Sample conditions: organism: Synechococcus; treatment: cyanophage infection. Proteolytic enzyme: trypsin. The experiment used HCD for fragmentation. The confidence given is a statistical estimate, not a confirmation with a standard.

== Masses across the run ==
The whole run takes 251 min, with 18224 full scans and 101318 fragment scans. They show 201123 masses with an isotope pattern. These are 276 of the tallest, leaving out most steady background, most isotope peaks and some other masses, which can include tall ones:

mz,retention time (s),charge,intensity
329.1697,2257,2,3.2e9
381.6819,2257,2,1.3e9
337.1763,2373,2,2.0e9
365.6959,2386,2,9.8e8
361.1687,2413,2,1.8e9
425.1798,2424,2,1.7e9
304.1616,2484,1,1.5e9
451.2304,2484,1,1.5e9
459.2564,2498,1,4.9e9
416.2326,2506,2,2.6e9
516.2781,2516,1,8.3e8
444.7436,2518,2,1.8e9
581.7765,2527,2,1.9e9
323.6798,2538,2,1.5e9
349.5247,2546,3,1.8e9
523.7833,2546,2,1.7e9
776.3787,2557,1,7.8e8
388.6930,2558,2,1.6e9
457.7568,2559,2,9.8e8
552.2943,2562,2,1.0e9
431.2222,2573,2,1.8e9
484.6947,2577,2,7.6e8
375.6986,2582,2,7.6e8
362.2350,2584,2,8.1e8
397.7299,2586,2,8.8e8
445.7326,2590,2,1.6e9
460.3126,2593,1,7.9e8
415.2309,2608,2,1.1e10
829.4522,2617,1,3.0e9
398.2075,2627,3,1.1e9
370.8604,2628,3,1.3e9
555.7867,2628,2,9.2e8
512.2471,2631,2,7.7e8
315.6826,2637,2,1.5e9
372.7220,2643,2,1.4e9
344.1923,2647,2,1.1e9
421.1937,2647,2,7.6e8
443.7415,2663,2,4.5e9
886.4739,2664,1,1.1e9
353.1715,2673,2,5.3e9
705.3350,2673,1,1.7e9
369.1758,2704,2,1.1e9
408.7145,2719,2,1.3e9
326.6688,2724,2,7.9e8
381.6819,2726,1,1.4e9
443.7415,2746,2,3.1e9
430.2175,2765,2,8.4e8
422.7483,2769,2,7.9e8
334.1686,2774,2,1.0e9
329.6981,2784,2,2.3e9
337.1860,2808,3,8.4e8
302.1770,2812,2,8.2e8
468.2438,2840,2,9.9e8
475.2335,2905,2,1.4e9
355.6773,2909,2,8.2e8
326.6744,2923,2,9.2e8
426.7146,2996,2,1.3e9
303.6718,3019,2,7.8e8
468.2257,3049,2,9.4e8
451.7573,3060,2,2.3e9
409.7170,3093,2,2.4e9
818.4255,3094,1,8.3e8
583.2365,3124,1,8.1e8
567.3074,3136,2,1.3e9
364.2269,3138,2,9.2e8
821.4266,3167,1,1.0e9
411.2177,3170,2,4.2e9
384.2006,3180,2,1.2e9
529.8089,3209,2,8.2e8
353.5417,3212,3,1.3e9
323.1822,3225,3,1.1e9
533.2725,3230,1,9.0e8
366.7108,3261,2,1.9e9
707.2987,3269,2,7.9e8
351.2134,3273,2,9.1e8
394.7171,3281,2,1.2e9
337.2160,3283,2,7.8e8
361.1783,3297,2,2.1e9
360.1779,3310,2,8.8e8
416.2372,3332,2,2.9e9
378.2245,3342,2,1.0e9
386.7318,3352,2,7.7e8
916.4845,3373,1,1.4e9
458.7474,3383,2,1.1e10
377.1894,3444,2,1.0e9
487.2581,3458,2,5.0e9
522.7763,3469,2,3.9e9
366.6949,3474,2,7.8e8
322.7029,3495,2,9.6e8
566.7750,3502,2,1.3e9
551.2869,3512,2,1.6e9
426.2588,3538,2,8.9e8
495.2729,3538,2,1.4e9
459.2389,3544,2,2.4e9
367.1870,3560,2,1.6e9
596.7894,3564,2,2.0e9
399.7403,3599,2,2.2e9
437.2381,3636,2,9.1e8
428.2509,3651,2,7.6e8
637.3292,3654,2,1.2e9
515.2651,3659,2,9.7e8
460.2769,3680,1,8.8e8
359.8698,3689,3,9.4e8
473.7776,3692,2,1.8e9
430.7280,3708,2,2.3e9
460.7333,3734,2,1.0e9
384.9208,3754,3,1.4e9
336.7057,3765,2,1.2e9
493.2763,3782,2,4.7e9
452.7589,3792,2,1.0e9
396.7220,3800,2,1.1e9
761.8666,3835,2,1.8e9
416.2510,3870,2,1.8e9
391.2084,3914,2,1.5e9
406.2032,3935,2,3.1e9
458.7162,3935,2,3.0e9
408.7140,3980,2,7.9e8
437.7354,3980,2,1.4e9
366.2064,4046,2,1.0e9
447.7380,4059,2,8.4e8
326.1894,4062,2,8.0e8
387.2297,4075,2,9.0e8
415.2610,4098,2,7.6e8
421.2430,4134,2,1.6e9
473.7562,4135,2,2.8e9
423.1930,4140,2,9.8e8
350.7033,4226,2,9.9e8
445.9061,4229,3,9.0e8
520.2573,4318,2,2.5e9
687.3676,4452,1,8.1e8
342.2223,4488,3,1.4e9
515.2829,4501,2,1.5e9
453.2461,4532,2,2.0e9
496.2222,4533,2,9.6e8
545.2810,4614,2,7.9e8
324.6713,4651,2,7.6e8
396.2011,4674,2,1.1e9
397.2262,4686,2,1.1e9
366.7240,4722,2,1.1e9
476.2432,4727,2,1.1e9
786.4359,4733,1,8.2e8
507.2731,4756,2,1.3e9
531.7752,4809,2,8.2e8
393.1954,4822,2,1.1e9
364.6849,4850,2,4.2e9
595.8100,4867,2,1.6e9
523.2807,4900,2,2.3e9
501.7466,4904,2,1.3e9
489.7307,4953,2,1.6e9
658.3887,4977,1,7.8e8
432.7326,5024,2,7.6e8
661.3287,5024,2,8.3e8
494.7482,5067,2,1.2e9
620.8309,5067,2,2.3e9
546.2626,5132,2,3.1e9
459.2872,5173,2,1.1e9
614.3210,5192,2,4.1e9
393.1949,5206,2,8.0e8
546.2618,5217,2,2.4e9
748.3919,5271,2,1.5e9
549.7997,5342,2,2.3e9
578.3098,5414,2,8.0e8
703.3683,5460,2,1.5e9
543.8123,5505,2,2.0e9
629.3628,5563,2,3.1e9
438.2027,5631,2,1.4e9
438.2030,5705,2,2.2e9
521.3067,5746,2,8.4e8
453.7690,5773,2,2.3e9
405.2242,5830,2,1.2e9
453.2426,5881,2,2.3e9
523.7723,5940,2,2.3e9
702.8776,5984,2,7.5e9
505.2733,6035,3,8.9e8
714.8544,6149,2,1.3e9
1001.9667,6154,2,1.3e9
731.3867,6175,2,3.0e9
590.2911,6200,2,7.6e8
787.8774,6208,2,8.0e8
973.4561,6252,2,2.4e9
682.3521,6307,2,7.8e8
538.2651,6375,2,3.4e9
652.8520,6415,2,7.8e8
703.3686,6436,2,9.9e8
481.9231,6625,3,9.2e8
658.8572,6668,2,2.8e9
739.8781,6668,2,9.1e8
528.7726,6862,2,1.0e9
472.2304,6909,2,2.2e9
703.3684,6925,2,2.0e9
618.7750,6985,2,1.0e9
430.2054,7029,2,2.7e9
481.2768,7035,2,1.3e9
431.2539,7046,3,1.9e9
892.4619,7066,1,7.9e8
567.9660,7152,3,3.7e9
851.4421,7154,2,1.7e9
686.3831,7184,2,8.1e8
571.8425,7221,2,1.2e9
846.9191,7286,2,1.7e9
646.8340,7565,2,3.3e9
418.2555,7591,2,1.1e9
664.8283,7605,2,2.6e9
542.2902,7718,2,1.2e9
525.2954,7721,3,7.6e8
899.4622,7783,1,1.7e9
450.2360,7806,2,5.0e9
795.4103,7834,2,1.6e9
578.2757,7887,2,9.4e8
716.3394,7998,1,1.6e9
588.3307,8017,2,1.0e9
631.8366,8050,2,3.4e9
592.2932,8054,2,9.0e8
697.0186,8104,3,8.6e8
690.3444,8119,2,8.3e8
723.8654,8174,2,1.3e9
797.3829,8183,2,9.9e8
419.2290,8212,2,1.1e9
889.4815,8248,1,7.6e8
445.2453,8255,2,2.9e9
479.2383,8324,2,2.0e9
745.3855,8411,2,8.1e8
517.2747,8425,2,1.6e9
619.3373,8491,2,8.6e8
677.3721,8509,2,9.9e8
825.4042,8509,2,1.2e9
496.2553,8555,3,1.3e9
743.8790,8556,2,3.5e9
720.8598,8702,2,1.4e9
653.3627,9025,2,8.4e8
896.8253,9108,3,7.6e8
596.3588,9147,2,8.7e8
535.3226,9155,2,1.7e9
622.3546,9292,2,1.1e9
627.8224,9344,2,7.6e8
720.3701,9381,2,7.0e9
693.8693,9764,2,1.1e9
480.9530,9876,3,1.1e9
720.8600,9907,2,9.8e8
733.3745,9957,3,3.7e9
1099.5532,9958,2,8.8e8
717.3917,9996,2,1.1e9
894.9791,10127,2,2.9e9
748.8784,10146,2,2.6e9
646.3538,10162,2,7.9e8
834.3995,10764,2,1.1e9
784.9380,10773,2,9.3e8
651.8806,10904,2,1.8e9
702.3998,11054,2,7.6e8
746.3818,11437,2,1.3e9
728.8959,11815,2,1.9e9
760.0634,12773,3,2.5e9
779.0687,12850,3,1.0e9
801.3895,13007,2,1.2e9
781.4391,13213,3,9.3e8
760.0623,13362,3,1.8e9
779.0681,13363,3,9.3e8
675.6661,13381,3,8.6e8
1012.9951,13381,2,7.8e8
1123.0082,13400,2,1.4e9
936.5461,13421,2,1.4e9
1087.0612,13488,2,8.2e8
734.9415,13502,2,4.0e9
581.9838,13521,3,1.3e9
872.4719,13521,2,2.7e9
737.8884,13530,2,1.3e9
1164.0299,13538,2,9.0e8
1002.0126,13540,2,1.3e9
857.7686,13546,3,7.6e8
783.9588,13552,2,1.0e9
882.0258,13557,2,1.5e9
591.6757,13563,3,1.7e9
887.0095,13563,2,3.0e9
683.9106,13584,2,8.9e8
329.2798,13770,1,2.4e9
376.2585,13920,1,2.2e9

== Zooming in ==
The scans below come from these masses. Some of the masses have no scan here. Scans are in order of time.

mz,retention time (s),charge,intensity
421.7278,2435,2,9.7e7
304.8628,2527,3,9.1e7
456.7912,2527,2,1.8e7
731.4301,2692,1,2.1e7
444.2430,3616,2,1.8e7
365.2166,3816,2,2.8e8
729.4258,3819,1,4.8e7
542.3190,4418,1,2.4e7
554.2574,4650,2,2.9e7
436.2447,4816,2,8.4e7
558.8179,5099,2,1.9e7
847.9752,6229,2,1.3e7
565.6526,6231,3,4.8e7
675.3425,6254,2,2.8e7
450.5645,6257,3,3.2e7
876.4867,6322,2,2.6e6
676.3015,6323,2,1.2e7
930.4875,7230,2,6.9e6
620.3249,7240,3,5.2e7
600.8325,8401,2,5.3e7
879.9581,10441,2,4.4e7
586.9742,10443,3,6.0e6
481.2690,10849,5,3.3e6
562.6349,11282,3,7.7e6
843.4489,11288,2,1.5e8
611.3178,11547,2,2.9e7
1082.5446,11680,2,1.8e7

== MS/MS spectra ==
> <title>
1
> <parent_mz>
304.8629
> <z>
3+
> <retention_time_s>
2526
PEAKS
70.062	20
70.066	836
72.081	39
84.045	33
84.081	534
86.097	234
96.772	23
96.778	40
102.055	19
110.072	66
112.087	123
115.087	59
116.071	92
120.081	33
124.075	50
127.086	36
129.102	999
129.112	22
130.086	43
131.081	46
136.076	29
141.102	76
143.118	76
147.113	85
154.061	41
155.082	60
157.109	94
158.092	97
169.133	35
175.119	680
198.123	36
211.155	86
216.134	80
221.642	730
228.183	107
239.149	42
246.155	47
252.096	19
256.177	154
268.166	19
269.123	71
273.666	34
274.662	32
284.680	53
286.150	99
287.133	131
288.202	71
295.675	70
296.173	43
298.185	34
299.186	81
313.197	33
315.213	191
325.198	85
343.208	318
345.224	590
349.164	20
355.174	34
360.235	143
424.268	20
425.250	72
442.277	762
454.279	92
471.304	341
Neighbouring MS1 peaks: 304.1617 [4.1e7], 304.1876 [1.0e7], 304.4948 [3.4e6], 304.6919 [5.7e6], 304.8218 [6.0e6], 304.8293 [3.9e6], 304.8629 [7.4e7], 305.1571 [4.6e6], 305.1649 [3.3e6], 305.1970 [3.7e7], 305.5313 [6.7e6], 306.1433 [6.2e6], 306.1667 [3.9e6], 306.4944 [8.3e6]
Putative IDs:
  RVSKPGLR [0.99]
Fragment annotation: 70.066 immonium P, 72.081 immonium V, 84.081 immonium K-NH3, 86.097 immonium L/I, 112.087 immonium R-NH3, 120.081 b2-NH3^2+, 127.086 int PG-CO, 129.112 a1, 155.082 int PG, 157.109 y1-H2O, 158.092 y1-NH3, 175.119 y1, 198.123 int SK-H2O, 216.134 int SK, 221.642 y4^2+, 228.183 a2, 239.149 b2-NH3, 256.177 b2, 268.166 int PGL, 284.680 b5^2+, 288.202 y2, 299.186 precursor-NH3^3+, 315.213 a3, 325.198 b3-H2O, 343.208 b3, 345.224 y3, 424.268 y4-H2O, 425.250 y4-NH3, 442.277 y4, 454.279 b4-NH3, 471.304 b4

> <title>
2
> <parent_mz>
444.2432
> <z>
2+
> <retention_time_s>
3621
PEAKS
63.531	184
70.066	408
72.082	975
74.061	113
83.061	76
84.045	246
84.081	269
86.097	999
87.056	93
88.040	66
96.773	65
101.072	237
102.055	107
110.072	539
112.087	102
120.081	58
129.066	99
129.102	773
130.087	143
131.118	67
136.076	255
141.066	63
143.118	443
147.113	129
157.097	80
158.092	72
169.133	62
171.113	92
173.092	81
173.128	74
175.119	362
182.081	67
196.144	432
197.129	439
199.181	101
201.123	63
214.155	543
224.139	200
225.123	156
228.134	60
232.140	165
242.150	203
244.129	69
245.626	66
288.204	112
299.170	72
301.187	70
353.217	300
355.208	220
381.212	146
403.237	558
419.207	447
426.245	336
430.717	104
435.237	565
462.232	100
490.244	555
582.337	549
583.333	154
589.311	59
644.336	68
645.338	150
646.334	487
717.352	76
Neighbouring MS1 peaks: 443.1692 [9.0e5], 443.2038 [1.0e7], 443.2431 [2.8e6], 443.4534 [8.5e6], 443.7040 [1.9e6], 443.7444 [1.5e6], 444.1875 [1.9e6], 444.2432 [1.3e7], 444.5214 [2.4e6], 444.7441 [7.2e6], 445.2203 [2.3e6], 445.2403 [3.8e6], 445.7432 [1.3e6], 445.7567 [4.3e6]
Putative IDs:
  QLGVAPM(+15.99)R [0.95]
Fragment annotation: 70.066 immonium P, 72.082 immonium V, 84.045 immonium Q-NH3, 86.097 immonium L/I, 101.072 a1, 112.087 immonium R-NH3, 129.102 int GV-CO, 143.118 int LG-CO, 157.097 int GV, 158.092 y1-NH3, 171.113 int LG, 175.119 y1, 214.155 a2, 224.139 b2-H2O, 225.123 b2-NH3, 228.134 int GVA, 242.150 b2, 245.626 y4^2+, 299.170 b3, 355.208 y3-CH4SO, 381.212 b4-NH3, 419.207 y3, 426.245 y4-CH4SO, 435.237 precursor-H2O^2+, 490.244 y4, 582.337 y6-CH4SO, 589.311 y5, 646.334 y6

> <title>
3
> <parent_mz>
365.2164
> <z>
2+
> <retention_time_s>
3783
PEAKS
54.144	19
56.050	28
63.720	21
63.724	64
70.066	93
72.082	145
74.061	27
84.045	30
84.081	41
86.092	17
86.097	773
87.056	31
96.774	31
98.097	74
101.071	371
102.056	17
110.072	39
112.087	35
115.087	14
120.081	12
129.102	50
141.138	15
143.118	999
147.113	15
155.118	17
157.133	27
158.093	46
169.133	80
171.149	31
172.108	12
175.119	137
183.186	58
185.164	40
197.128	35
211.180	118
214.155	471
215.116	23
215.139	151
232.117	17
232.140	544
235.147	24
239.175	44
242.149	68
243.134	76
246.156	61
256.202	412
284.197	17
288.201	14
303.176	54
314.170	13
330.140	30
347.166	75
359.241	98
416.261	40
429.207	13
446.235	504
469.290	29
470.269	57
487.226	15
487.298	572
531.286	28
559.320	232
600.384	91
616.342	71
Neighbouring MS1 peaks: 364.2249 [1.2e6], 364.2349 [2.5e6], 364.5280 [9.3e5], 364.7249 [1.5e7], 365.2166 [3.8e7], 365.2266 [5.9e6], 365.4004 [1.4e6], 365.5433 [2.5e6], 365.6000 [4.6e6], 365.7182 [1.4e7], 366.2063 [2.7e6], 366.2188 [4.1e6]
Putative IDs:
  ELAGLAR [0.90]
Fragment annotation: 84.045 immonium E-H2O, 86.097 immonium L/I, 102.056 a1, 112.087 immonium R-NH3, 158.093 y1-NH3, 175.119 y1, 215.139 a2, 242.149 int LAG, 243.134 b2, 246.156 y2, 314.170 b3, 359.241 y3, 416.261 y4, 470.269 y5-NH3, 487.298 y5, 600.384 y6

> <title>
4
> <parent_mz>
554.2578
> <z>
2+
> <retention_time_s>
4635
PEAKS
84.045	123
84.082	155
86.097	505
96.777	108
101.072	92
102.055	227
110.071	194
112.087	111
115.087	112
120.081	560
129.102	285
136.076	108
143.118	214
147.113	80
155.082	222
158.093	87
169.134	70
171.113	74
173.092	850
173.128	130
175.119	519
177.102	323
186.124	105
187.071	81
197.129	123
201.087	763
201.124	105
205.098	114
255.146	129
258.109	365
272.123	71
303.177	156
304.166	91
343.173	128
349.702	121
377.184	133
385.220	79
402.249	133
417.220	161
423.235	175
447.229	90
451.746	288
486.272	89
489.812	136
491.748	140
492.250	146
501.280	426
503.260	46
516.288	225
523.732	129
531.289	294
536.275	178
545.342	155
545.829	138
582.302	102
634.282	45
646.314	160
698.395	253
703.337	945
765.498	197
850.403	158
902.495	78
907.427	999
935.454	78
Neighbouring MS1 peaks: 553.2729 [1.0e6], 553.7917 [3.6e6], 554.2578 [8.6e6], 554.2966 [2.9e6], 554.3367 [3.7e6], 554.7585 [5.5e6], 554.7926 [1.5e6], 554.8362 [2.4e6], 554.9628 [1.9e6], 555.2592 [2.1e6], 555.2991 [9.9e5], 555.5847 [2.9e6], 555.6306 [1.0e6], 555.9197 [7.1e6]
Putative IDs:
  AEGFGDEVQR [0.99]
Fragment annotation: 84.045 immonium E-H2O, 101.072 immonium Q, 102.055 immonium E, 112.087 immonium R-NH3, 120.081 immonium F, 158.093 y1-NH3, 173.092 a2, 175.119 y1, 177.102 int GF-CO, 187.071 int EG, 201.087 b2, 205.098 int GF, 258.109 b3, 303.177 y2, 385.220 y3-NH3, 402.249 y3, 531.289 y4, 646.314 y5, 703.337 y6, 850.403 y7, 907.427 y8

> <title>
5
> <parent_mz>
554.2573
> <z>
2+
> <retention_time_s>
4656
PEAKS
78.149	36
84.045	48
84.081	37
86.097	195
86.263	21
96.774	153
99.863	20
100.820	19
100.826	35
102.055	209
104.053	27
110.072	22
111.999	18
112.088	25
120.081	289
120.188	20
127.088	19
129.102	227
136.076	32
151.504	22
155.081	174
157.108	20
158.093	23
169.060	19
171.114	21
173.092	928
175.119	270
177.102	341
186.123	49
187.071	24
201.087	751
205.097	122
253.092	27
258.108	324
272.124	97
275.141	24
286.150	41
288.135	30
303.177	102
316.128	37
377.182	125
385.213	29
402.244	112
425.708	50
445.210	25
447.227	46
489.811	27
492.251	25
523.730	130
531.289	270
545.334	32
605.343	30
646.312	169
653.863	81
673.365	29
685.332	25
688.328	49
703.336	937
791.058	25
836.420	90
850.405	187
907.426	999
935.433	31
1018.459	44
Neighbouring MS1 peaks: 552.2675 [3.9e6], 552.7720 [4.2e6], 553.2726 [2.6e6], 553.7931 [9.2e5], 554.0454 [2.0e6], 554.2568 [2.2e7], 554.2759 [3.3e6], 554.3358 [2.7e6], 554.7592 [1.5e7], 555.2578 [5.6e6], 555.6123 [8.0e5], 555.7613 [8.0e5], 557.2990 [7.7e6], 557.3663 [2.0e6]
Same precursor as scan 4 and at about the same time. The peaks in common include that scan's y1, y2, y3, y4, y5, y6, y7 and y8.
Putative IDs:
  AEGFGDEVQR [0.99]
Fragment annotation: 84.045 immonium E-H2O, 102.055 immonium E, 112.088 immonium R-NH3, 120.081 immonium F, 157.108 y1-H2O, 158.093 y1-NH3, 169.060 int EG-H2O, 173.092 a2, 175.119 y1, 177.102 int GF-CO, 187.071 int EG, 201.087 b2, 205.097 int GF, 258.108 b3, 286.150 y2-NH3, 303.177 y2, 402.244 y3, 425.708 y7^2+, 445.210 y8-H2O^2+, 531.289 y4, 646.312 y5, 685.332 y6-H2O, 703.336 y6, 850.405 y7, 907.426 y8, 1018.459 y9-H2O

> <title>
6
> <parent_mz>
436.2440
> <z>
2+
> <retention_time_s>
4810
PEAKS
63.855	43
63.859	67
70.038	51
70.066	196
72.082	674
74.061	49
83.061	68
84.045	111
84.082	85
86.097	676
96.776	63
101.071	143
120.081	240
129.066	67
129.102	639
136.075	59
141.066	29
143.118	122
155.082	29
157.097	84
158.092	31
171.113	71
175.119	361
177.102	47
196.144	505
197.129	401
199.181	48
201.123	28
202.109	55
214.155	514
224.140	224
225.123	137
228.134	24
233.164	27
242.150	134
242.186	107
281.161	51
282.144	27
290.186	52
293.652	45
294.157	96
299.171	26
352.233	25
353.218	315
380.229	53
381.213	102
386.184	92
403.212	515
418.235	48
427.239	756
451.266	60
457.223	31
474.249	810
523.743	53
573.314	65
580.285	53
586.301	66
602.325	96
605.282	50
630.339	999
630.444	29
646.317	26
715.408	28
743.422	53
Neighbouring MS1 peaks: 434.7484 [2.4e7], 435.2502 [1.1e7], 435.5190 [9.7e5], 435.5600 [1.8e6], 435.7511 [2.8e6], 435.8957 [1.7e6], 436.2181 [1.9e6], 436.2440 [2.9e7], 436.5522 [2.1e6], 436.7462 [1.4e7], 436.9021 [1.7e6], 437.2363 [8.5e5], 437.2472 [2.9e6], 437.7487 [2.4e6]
Against scan 2, this peptide measures about 16.00 Da lighter. Shared peaks include scan 2's b2, b3 and y1. Moved by the same mass: that scan's y3 to 403.212, y4 to 474.249, y5 to 573.314, y6 to 630.339.
Putative IDs:
  QLGVAPMR [0.99]
Fragment annotation: 70.066 immonium P, 72.082 immonium V, 84.045 immonium Q-NH3, 86.097 immonium L/I, 101.071 a1, 129.102 int GV-CO, 143.118 int LG-CO, 157.097 int GV, 158.092 y1-NH3, 171.113 int LG, 175.119 y1, 214.155 a2, 224.140 b2-H2O, 225.123 b2-NH3, 228.134 int GVA, 242.150 b2, 281.161 b3-H2O, 282.144 b3-NH3, 299.171 b3, 380.229 b4-H2O, 381.213 b4-NH3, 386.184 y3-NH3, 403.212 y3, 427.239 precursor-H2O^2+, 451.266 b5-H2O, 457.223 y4-NH3, 474.249 y4, 573.314 y5, 630.339 y6, 743.422 y7

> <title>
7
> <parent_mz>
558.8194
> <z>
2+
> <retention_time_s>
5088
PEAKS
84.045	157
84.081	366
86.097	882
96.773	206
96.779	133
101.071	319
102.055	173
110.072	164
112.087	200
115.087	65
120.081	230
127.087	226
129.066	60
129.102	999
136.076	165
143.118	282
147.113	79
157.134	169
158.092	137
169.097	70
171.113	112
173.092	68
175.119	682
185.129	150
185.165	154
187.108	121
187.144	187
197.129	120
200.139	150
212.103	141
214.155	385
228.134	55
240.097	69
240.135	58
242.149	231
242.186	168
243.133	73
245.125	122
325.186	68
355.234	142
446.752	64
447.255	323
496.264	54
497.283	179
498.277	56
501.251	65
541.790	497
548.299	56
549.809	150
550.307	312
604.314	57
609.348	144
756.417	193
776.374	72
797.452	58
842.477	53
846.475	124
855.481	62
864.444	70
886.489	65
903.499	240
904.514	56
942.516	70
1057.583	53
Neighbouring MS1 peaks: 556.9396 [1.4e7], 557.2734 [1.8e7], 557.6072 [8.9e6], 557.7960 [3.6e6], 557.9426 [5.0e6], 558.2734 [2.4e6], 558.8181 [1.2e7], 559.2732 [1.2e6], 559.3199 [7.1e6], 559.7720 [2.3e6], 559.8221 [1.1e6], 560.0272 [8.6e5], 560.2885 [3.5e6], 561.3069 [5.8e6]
Putative IDs:
  (+57.02)-RGPQLFVSR [0.75]
Fragment annotation: 84.045 immonium Q-NH3, 86.097 immonium L/I, 101.071 immonium Q, 112.087 immonium R-NH3, 120.081 immonium F, 158.092 y1-NH3, 175.119 y1, 245.125 y2-NH3, 496.264 b4, 549.809 precursor-H2O^2+, 550.307 precursor-NH3^2+, 609.348 b5, 756.417 b6, 846.475 y7, 855.481 b7, 886.489 y8-NH3, 903.499 y8, 942.516 b8

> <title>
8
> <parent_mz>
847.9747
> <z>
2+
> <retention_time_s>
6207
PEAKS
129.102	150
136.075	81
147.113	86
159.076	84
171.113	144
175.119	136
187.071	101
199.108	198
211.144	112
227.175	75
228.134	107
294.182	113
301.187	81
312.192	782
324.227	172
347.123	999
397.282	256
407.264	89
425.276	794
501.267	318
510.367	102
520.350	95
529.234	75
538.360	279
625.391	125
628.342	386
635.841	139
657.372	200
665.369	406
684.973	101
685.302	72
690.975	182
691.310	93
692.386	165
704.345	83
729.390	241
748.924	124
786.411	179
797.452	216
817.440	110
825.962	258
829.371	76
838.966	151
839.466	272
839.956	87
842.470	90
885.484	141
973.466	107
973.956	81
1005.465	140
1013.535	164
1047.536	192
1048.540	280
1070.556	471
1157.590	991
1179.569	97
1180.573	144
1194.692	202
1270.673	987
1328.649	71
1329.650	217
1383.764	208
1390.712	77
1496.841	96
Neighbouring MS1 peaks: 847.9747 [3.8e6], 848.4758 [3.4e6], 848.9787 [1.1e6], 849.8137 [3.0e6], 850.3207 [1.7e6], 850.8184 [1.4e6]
Putative IDs:
  TPLIISGQVERPQEK [0.99]
Fragment annotation: 129.102 y1-H2O, 147.113 y1, 171.113 a2, 199.108 b2, 211.144 int PL, 227.175 int LI, 228.134 int QV, 294.182 b3-H2O, 312.192 b3, 324.227 int PLI, 397.282 a4, 407.264 b4-H2O, 425.276 b4, 501.267 y4, 510.367 a5, 520.350 b5-H2O, 538.360 b5, 625.391 b6, 635.841 y11^2+, 657.372 y5, 692.386 y12^2+, 748.924 y13^2+, 786.411 y6, 797.452 y14^2+, 838.966 precursor-H2O^2+, 839.466 precursor-NH3^2+, 885.484 y7, 1013.535 y8, 1070.556 y9, 1157.590 y10, 1194.692 b11, 1270.673 y11, 1383.764 y12, 1496.841 y13

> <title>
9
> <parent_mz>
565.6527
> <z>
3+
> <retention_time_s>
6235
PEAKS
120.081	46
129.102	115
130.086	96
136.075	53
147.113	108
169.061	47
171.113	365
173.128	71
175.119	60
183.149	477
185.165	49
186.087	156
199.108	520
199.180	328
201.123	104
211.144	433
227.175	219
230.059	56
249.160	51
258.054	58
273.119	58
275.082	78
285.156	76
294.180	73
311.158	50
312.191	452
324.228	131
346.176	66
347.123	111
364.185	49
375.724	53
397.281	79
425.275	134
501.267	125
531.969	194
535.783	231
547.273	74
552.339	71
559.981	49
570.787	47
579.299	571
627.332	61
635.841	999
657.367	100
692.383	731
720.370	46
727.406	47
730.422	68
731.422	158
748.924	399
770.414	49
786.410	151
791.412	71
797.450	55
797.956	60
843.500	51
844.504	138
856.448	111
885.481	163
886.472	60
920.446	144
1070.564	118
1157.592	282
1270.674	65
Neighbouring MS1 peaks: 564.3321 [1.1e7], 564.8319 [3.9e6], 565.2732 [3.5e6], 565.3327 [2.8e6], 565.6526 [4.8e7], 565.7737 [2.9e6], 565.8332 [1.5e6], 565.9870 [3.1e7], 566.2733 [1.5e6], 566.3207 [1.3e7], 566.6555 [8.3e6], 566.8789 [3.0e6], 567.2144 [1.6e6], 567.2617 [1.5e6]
The same neutral mass as scan 8, at another charge and at about the same time. Recurring here: that scan's y7, y9, y10, y11, y11^2+, y12^2+, y13^2+ and y14^2+.
Putative IDs:
  TPLIISGQVERPQEK [0.99]
Fragment annotation: 129.102 y1-H2O, 130.086 y1-NH3, 147.113 y1, 171.113 a2, 173.128 int IS-CO, 183.149 int PL-CO, 186.087 int GQ, 199.108 b2, 199.180 int LI-CO, 201.123 int IS, 211.144 int PL, 227.175 int LI, 273.119 int SGQ, 285.156 int GQV, 294.180 b3-H2O, 312.191 b3, 324.228 int PLI, 397.281 a4, 425.275 b4, 501.267 y4, 531.969 y14^3+, 535.783 y9^2+, 559.981 precursor-NH3^3+, 570.787 y10-NH3^2+, 579.299 y10^2+, 627.332 y11-NH3^2+, 635.841 y11^2+, 657.367 y5, 692.383 y12^2+, 748.924 y13^2+, 786.410 y6, 797.450 y14^2+, 797.956 y14^2+ 13C, 885.481 y7, 1070.564 y9, 1157.592 y10, 1270.674 y11

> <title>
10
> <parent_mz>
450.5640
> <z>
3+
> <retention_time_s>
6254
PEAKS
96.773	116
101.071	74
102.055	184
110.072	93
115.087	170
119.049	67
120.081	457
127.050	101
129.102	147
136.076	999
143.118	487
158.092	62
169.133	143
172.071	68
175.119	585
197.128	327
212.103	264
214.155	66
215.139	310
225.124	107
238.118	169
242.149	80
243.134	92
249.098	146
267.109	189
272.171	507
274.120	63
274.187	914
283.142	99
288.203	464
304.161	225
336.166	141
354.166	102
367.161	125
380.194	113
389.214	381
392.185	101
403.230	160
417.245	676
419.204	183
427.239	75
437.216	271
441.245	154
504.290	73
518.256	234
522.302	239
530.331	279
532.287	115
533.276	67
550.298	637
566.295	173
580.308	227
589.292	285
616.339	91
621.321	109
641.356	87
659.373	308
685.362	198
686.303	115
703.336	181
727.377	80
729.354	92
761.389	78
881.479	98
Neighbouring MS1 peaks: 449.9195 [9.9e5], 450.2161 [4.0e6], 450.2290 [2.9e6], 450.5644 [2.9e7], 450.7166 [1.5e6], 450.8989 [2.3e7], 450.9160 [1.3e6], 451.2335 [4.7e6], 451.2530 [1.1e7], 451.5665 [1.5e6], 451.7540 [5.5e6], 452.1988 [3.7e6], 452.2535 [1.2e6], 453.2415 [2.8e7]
Putative IDs:
  EHLGLPNAEDVR [0.99]
Fragment annotation: 102.055 a1, 110.072 immonium H, 158.092 y1-NH3, 175.119 y1, 249.098 b2-H2O, 267.109 b2, 274.187 y2, 283.142 int PNA, 380.194 b3, 389.214 y3, 392.185 y7-NH3^2+, 419.204 b4-H2O, 437.216 b4, 518.256 y4, 522.302 a5, 532.287 b5-H2O, 550.298 b5, 589.292 y5, 686.303 y6-NH3, 703.336 y6, 761.389 b7

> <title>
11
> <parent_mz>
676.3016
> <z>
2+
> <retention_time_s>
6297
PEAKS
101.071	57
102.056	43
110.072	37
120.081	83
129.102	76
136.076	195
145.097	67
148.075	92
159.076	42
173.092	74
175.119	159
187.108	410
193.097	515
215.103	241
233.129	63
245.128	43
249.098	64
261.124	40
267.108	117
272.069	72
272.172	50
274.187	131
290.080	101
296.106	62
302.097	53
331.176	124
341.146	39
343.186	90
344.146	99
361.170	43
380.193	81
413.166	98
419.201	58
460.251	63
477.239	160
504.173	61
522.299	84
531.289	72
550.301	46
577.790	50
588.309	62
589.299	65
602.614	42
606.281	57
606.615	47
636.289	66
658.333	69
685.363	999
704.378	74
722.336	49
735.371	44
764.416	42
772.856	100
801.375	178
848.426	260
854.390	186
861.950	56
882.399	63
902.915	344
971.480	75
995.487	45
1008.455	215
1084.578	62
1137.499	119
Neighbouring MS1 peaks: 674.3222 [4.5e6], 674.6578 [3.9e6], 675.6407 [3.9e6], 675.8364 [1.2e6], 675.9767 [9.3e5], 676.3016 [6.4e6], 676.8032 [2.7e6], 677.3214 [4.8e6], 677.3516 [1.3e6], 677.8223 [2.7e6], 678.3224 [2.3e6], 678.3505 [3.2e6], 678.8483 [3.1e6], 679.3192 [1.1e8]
Putative IDs:
  DVEC(+57.02)YPGENLR [0.99]
Fragment annotation: 102.056 immonium E, 136.076 immonium Y, 175.119 y1, 187.108 a2, 215.103 b2, 233.129 int YP-CO, 261.124 int YP, 272.069 int EC(+57.02)-H2O, 290.080 int EC(+57.02), 343.186 y6^2+, 344.146 b3, 504.173 b4, 531.289 y4, 588.309 y5, 685.363 y6, 848.426 y7, 1008.455 y8, 1137.499 y9

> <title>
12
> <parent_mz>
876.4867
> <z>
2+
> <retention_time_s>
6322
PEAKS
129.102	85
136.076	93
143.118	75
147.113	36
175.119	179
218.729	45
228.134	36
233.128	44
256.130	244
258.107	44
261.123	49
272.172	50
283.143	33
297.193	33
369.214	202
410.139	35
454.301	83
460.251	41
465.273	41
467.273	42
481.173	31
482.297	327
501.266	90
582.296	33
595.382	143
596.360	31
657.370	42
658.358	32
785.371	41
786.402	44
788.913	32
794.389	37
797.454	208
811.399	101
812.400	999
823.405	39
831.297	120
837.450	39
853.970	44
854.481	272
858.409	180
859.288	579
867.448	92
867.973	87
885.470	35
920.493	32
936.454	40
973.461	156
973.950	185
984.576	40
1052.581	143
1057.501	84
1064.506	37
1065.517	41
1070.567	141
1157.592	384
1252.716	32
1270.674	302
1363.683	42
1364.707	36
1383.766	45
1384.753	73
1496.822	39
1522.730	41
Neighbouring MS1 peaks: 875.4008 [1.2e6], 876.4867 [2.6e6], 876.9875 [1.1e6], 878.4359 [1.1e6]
Compared with scan 9, this peptide measures about 57.02 Da heavier. Shared peaks include that scan's y4, y5, y6, y7, y9, y10, y11 and y14^2+. Shifted by that mass: that scan's b2 to 256.130, b3 to 369.214, b4 to 482.297.
Putative IDs:
  (+57.02)-TPLIISGQVERPQEK [0.85]
Fragment annotation: 129.102 y1-H2O, 147.113 y1, 228.134 a2, 256.130 b2, 369.214 b3, 454.301 a4, 482.297 b4, 501.266 y4, 595.382 b5, 657.370 y5, 786.402 y6, 797.454 y14^2+, 867.973 precursor-NH3^2+, 885.470 y7, 1070.567 y9, 1157.592 y10, 1270.674 y11, 1383.766 y12, 1496.822 y13

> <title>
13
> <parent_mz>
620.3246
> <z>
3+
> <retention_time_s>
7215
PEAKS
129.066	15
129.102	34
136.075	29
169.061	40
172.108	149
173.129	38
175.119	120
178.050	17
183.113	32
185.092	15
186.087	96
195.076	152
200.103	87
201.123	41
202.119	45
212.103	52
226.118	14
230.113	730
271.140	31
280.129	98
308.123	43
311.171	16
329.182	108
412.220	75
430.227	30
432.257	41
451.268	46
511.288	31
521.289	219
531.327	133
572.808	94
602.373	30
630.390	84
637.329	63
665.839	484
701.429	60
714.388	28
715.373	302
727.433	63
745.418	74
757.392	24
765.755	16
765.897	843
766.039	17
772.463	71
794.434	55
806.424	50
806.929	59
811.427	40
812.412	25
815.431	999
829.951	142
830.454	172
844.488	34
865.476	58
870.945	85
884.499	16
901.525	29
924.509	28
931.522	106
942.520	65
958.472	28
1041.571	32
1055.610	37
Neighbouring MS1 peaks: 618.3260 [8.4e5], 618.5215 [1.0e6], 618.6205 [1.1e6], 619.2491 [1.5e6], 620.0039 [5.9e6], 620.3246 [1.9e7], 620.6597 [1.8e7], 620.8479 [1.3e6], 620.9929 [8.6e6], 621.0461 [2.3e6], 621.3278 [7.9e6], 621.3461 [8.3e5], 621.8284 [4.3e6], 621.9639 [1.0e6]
Putative IDs:
  TQVTVGENEGIESALRR [0.99]
Fragment annotation: 173.129 int VT-CO, 175.119 y1, 183.113 int VT-H2O, 201.123 int VT, 202.119 a2, 212.103 b2-H2O, 230.113 b2, 311.171 b3-H2O, 329.182 b3, 412.220 b4-H2O, 430.227 b4, 451.268 y8^2+, 511.288 b5-H2O, 572.808 y10^2+, 602.373 y5, 637.329 y11^2+, 665.839 y12^2+, 714.388 y6-NH3, 765.897 y14^2+, 806.424 y15-H2O^2+, 806.929 y15-H2O^2+ 13C, 815.431 y15^2+, 870.945 y16-NH3^2+, 884.499 y8-NH3, 901.525 y8

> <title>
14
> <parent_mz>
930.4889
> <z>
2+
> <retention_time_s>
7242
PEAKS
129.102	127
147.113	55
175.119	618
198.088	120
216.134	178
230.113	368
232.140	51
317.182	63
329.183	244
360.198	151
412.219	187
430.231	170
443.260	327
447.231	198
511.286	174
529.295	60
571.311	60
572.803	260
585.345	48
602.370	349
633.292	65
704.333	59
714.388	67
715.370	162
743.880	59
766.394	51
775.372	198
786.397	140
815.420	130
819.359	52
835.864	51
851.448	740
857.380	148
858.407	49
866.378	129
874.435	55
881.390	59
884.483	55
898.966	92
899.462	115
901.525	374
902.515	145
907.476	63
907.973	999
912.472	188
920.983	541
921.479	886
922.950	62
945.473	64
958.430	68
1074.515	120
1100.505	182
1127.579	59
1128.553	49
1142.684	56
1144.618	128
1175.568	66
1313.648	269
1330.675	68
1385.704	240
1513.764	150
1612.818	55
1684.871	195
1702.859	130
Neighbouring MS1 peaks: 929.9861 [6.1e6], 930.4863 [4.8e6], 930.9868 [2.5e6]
Putative IDs:
  TQVTVGENEGIESALRR at M+1 [0.99]
Fragment annotation: 175.119 y1, 230.113 b2, 329.183 b3, 412.219 b4-H2O, 430.231 b4, 511.286 b5-H2O, 529.295 b5, 572.803 y10^2+, 585.345 y5-NH3, 602.370 y5, 714.388 y6-NH3, 715.370 b7, 815.420 y15^2+, 884.483 y8-NH3, 901.525 y8, 920.983 precursor-H2O^2+, 921.479 precursor-NH3^2+, 958.430 b9, 1127.579 y10-NH3, 1128.553 b11, 1144.618 y10, 1313.648 y12-NH3, 1330.675 y12, 1513.764 y14-NH3, 1612.818 y15-NH3, 1684.871 b16

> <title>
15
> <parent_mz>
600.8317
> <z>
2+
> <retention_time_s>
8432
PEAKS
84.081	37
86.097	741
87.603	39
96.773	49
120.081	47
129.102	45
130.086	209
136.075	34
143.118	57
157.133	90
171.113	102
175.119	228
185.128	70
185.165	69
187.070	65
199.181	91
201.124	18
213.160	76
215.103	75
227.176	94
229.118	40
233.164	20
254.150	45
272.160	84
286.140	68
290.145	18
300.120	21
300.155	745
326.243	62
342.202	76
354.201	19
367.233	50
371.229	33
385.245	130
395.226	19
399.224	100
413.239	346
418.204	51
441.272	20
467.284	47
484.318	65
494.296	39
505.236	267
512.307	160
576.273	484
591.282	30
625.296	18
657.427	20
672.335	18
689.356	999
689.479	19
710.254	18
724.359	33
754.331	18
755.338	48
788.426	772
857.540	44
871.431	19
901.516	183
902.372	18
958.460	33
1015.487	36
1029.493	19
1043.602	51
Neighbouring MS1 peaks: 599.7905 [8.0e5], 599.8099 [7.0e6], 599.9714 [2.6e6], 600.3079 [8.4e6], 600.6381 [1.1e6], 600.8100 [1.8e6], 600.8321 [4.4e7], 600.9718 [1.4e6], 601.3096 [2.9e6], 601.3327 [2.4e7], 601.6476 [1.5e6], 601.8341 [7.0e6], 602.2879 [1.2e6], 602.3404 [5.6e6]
Putative IDs:
  ADLLVIASQDR [0.99]
Fragment annotation: 86.097 immonium L/I, 157.133 int IA-CO, 175.119 y1, 185.128 int IA, 185.165 int LV-CO, 187.070 b2, 199.181 int LL-CO, 201.124 int DL-CO, 213.160 int LV, 227.176 int LL, 229.118 int DL, 272.160 a3, 290.145 y2, 300.155 b3, 326.243 int LLV, 342.202 int DLL, 371.229 int VIAS, 385.245 a4, 395.226 b4-H2O, 413.239 b4, 418.204 y3, 441.272 int DLLV, 494.296 b5-H2O, 505.236 y4, 512.307 b5, 576.273 y5, 672.335 y6-NH3, 689.356 y6, 788.426 y7, 901.516 y8

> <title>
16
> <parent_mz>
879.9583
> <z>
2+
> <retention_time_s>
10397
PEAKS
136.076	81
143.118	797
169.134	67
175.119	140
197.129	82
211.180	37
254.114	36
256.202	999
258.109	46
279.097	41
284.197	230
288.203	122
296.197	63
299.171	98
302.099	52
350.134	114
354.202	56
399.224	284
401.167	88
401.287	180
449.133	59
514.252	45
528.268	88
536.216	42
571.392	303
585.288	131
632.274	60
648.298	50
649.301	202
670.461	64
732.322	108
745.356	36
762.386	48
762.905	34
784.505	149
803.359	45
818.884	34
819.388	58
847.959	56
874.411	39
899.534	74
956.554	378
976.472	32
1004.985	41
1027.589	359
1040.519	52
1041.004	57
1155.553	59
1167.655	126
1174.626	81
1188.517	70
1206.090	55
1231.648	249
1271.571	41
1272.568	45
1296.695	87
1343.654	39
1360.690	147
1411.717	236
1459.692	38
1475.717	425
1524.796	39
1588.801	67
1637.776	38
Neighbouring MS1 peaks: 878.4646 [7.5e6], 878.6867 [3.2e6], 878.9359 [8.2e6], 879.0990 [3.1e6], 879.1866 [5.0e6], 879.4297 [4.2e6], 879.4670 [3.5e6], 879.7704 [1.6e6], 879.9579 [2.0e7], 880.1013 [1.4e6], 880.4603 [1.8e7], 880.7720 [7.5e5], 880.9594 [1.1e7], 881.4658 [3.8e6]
Putative IDs:
  (+57.02)-LLDEGM(+15.99)AGDNVGLLLR [0.80]
Fragment annotation: 143.118 a1, 175.119 y1, 256.202 a2, 284.197 b2, 288.203 y2, 302.099 int DEG, 399.224 b3, 401.287 y3, 449.133 int DEGM(+15.99), 528.268 b4, 571.392 y5, 585.288 b5, 670.461 y6, 732.322 b6, 784.505 y7, 803.359 b7, 847.959 precursor-CH4SO^2+, 899.534 y8, 956.554 y9, 1027.589 y10, 1167.655 y12-CH4SO, 1174.626 y11, 1188.517 b11, 1231.648 y12, 1296.695 y13-CH4SO, 1343.654 y13-NH3, 1360.690 y13, 1411.717 y14-CH4SO, 1475.717 y14, 1524.796 y15-CH4SO, 1588.801 y15

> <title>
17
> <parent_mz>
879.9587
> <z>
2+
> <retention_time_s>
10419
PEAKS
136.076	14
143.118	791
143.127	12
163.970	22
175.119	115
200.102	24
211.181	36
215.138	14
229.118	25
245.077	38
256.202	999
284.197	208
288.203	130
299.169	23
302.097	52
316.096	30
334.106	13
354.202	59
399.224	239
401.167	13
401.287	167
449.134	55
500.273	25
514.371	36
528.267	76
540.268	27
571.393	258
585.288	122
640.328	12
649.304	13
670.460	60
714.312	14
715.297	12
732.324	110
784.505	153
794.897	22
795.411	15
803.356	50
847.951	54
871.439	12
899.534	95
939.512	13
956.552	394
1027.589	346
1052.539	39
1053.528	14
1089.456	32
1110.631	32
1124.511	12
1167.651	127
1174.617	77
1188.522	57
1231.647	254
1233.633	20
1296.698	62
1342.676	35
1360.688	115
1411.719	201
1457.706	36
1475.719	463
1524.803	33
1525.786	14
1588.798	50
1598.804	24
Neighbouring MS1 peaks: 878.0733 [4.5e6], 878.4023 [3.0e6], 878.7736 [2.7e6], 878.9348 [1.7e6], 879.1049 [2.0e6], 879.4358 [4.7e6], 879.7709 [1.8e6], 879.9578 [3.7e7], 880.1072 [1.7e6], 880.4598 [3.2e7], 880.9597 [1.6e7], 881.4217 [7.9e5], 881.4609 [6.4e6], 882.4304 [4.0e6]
Putative IDs:
  (+57.02)-LLDEGM(+15.99)AGDNVGLLLR [0.60]
Fragment annotation: 143.118 a1, 175.119 y1, 229.118 int LD, 245.077 int DE, 256.202 a2, 284.197 b2, 288.203 y2, 302.097 int DEG, 316.096 int EGM(+15.99)-H2O, 334.106 int EGM(+15.99), 399.224 b3, 401.287 y3, 449.134 int DEGM(+15.99), 500.273 a4, 514.371 y4, 528.267 b4, 571.393 y5, 585.288 b5, 670.460 y6, 714.312 b6-H2O, 732.324 b6, 784.505 y7, 794.897 y15^2+, 803.356 b7, 871.439 precursor-NH3^2+, 899.534 y8, 956.552 y9, 1027.589 y10, 1089.456 b10, 1110.631 y11-CH4SO, 1167.651 y12-CH4SO, 1174.617 y11, 1188.522 b11, 1231.647 y12, 1296.698 y13-CH4SO, 1342.676 y13-H2O, 1360.688 y13, 1411.719 y14-CH4SO, 1457.706 y14-H2O, 1475.719 y14, 1524.803 y15-CH4SO, 1588.798 y15

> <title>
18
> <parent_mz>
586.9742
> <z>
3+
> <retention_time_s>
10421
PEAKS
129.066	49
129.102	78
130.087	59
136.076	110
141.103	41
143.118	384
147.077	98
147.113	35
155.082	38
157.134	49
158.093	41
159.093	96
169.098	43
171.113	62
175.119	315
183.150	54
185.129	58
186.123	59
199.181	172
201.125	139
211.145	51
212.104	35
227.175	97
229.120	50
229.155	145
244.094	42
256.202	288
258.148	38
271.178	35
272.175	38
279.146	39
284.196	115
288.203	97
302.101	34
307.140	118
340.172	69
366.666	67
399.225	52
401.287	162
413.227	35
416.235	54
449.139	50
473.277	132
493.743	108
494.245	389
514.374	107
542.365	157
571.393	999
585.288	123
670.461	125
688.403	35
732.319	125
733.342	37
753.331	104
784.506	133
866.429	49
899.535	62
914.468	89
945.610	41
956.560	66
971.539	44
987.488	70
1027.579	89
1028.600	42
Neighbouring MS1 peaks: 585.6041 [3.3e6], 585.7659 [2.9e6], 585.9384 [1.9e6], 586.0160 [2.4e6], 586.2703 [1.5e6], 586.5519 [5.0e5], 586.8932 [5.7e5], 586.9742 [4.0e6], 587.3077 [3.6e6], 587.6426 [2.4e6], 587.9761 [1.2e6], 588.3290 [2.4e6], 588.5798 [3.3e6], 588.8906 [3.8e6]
Putative IDs:
  (+57.02)-LLDEGM(+15.99)AGDNVGLLLR [0.90]
Fragment annotation: 129.066 int AG, 143.118 a1, 158.093 y1-NH3, 171.113 b1, 175.119 y1, 199.181 int LL-CO, 201.125 int LD-CO, 227.175 int LL, 229.120 int LD, 244.094 int AGD, 256.202 a2, 271.178 y2-NH3, 284.196 b2, 288.203 y2, 302.101 int DEG, 399.225 b3, 401.287 y3, 514.374 y4, 571.393 y5, 585.288 b5, 670.461 y6, 732.319 b6, 784.506 y7, 899.535 y8, 956.560 y9, 1027.579 y10

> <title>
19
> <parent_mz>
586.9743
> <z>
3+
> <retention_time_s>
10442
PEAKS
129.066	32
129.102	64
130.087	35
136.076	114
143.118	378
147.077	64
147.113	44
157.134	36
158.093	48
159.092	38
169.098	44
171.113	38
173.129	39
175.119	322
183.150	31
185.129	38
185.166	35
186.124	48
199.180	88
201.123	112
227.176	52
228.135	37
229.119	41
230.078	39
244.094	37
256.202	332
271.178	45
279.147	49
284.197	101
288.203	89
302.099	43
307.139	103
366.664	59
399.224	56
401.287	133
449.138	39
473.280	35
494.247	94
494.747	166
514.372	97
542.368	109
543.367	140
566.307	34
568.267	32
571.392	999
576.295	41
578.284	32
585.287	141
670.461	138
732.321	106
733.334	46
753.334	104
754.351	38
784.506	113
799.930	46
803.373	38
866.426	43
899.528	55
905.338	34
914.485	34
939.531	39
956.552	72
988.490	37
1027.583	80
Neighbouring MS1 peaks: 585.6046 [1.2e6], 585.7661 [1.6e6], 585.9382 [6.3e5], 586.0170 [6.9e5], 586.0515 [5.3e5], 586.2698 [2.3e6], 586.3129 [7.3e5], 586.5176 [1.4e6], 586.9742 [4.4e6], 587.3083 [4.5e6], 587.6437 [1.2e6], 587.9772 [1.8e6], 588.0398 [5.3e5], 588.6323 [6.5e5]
The same precursor as scan 18 and at about the same time. Recurring here: that scan's y3, y4, y5, y6, y7, y8, y9 and y10.
Putative IDs:
  (+57.02)-LLDEGM(+15.99)AGDNVGLLLR [0.85]
Fragment annotation: 129.066 int AG, 143.118 a1, 158.093 y1-NH3, 171.113 b1, 175.119 y1, 199.180 int LL-CO, 201.123 int LD-CO, 227.176 int LL, 229.119 int LD, 230.078 int DN, 244.094 int AGD, 256.202 a2, 271.178 y2-NH3, 284.197 b2, 288.203 y2, 302.099 int DEG, 399.224 b3, 401.287 y3, 514.372 y4, 571.392 y5, 585.287 b5, 670.461 y6, 732.321 b6, 784.506 y7, 899.528 y8, 939.531 y9-NH3, 956.552 y9, 1027.583 y10

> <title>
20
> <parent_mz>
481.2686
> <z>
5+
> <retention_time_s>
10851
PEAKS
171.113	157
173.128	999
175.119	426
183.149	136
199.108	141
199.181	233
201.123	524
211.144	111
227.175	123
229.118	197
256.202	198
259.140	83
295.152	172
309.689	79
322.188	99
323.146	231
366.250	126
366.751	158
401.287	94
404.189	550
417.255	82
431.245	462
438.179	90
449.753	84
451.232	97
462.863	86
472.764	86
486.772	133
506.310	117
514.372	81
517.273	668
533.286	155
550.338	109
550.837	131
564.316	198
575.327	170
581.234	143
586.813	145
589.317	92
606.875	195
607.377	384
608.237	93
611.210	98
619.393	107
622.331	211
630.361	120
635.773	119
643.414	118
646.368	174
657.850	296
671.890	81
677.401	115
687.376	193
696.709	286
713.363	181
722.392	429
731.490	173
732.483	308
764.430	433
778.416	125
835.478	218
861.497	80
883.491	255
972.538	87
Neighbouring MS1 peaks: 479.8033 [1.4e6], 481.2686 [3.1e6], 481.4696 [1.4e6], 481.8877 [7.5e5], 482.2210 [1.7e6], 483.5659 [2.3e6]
Putative IDs:
  SLIGAGHPILQAAAEHLFSAGGKR at M+1 [0.99]
Fragment annotation: 173.128 a2, 175.119 y1, 201.123 b2, 323.146 int GAGH, 417.255 y4, 451.232 int AEHL, 486.772 y9^2+, 575.327 y6, 586.813 y11^2+, 622.331 y12^2+, 657.850 y13^2+, 696.709 y21^3+, 713.363 y14-NH3^2+, 722.392 y7, 778.416 y15^2+, 835.478 y8, 883.491 y17^2+, 972.538 y9

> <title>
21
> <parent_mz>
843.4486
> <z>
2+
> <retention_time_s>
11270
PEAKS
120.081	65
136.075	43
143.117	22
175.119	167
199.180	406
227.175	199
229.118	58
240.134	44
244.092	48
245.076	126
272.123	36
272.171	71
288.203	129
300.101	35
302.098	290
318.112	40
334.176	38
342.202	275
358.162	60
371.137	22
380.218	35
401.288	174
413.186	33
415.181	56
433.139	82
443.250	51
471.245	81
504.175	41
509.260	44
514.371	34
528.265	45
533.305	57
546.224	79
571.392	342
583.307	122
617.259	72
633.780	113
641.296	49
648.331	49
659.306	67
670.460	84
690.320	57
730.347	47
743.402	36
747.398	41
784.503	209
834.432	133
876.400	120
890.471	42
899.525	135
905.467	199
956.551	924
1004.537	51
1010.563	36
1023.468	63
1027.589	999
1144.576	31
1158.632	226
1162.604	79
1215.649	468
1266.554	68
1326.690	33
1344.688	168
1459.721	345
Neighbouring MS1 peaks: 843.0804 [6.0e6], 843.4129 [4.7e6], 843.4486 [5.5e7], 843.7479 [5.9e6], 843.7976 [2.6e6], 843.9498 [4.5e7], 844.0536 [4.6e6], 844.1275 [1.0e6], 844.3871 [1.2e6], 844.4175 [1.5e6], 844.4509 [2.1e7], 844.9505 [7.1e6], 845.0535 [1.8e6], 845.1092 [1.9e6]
Against scan 18, this peptide measures about 73.02 Da lighter. Recurring here: that scan's y3, y4, y5, y6, y7, y8, y9 and y10. Shifted by that mass: that scan's b6 to 659.306.
Putative IDs:
  LLDEGMAGDNVGLLLR [0.99]
Fragment annotation: 175.119 y1, 199.180 a2, 227.175 b2, 229.118 int LD, 244.092 int AGD, 245.076 int DE, 288.203 y2, 300.101 int EGM-H2O, 302.098 int DEG, 318.112 int EGM, 342.202 b3, 358.162 int LDE, 401.288 y3, 415.181 int LDEG, 433.139 int DEGM, 443.250 a4, 471.245 b4, 514.371 y4, 528.265 b5, 571.392 y5, 641.296 b6-H2O, 659.306 b6, 670.460 y6, 730.347 b7, 784.503 y7, 899.525 y8, 956.551 y9, 1010.563 y10-NH3, 1027.589 y10, 1158.632 y11, 1215.649 y12, 1326.690 y13-H2O, 1344.688 y13, 1459.721 y14

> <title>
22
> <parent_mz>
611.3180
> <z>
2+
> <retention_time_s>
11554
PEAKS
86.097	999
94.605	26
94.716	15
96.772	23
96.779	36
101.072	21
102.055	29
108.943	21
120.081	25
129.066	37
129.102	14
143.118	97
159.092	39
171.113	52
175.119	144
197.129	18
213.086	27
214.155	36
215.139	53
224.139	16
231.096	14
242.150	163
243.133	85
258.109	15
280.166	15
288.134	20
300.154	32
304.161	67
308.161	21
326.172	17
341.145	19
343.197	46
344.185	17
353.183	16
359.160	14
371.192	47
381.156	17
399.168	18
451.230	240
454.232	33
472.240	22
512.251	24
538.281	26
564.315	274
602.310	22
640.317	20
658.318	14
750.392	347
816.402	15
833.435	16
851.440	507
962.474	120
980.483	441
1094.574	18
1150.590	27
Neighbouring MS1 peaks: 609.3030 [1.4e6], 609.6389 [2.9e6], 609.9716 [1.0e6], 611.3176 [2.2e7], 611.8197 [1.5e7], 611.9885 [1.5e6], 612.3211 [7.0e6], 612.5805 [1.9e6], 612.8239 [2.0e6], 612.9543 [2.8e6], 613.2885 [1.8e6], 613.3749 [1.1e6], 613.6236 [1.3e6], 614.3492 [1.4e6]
Putative IDs:
  AGIQ(+0.98)TWLFER [0.99]
Fragment annotation: 86.097 immonium L/I, 101.072 a2, 102.055 immonium E, 120.081 immonium F, 129.066 b2, 143.118 int GI-CO, 159.092 immonium W, 171.113 int GI, 175.119 y1, 213.086 int Q(+0.98)T-H2O, 214.155 a3, 215.139 int IQ(+0.98)-CO, 224.139 b3-H2O, 231.096 int Q(+0.98)T, 242.150 b3, 243.133 int IQ(+0.98), 288.134 int TW, 300.154 int GIQ(+0.98), 304.161 y2, 343.197 a4, 353.183 b4-H2O, 371.192 b4, 451.230 y3, 454.232 b5-H2O, 472.240 b5, 538.281 y8-H2O^2+, 564.315 y4, 602.310 precursor-H2O^2+, 658.318 b6, 750.392 y5, 833.435 y6-H2O, 851.440 y6, 962.474 y7-H2O, 980.483 y7, 1150.590 y9

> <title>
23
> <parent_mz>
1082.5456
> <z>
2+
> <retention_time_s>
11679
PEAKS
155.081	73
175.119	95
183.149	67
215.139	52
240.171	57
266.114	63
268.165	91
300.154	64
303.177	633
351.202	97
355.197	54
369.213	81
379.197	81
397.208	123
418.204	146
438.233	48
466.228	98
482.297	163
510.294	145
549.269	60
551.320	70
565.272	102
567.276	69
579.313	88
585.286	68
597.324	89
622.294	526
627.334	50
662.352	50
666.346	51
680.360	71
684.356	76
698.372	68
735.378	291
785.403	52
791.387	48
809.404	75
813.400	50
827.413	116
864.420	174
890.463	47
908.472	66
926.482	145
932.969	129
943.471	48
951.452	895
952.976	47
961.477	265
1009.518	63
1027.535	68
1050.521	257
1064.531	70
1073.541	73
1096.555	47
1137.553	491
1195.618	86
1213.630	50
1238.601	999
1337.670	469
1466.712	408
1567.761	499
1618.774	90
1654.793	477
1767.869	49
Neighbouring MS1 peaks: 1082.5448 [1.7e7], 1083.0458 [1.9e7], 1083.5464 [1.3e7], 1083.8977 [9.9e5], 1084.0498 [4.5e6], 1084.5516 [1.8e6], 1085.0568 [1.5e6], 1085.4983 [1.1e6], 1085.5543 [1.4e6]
Putative IDs:
  LEGLN(+0.98)GLEAPLLIC(+57.02)NEDHR [0.60]
Fragment annotation: 175.119 y1, 215.139 a2, 300.154 b3, 567.276 b6-H2O, 585.286 b6, 680.360 b7-H2O, 698.372 b7, 809.404 b8-H2O, 827.413 b8, 932.969 y16^2+, 952.976 y17-NH3^2+, 961.477 y17^2+, 1073.541 precursor-H2O^2+, 1337.670 y11, 1466.712 y12, 1618.774 y14-H2O

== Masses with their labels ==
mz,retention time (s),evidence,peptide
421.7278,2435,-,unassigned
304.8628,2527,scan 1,RVSKPGLR
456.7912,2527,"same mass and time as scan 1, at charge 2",RVSKPGLR
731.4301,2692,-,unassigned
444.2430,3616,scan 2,QLGVAPM(+15.99)R
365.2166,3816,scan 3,ELAGLAR
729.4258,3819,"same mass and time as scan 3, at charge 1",ELAGLAR
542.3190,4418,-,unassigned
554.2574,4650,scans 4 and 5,AEGFGDEVQR
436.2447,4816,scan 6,QLGVAPMR
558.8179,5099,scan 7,(+57.02)-RGPQLFVSR (uncertain)
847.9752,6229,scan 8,TPLIISGQVERPQEK
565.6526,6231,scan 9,TPLIISGQVERPQEK
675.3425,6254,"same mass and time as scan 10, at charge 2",EHLGLPNAEDVR
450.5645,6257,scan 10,EHLGLPNAEDVR
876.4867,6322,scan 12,(+57.02)-TPLIISGQVERPQEK
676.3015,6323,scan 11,DVEC(+57.02)YPGENLR
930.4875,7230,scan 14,TQVTVGENEGIESALRR at M+1
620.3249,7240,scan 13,TQVTVGENEGIESALRR
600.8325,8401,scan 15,ADLLVIASQDR
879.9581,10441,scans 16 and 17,(+57.02)-LLDEGM(+15.99)AGDNVGLLLR (uncertain)
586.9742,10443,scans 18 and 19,(+57.02)-LLDEGM(+15.99)AGDNVGLLLR
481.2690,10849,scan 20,SLIGAGHPILQAAAEHLFSAGGKR at M+1
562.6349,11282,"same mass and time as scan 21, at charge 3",LLDEGMAGDNVGLLLR
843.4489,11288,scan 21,LLDEGMAGDNVGLLLR
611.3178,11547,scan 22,AGIQ(+0.98)TWLFER
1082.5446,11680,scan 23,LEGLN(+0.98)GLEAPLLIC(+57.02)NEDHR (uncertain)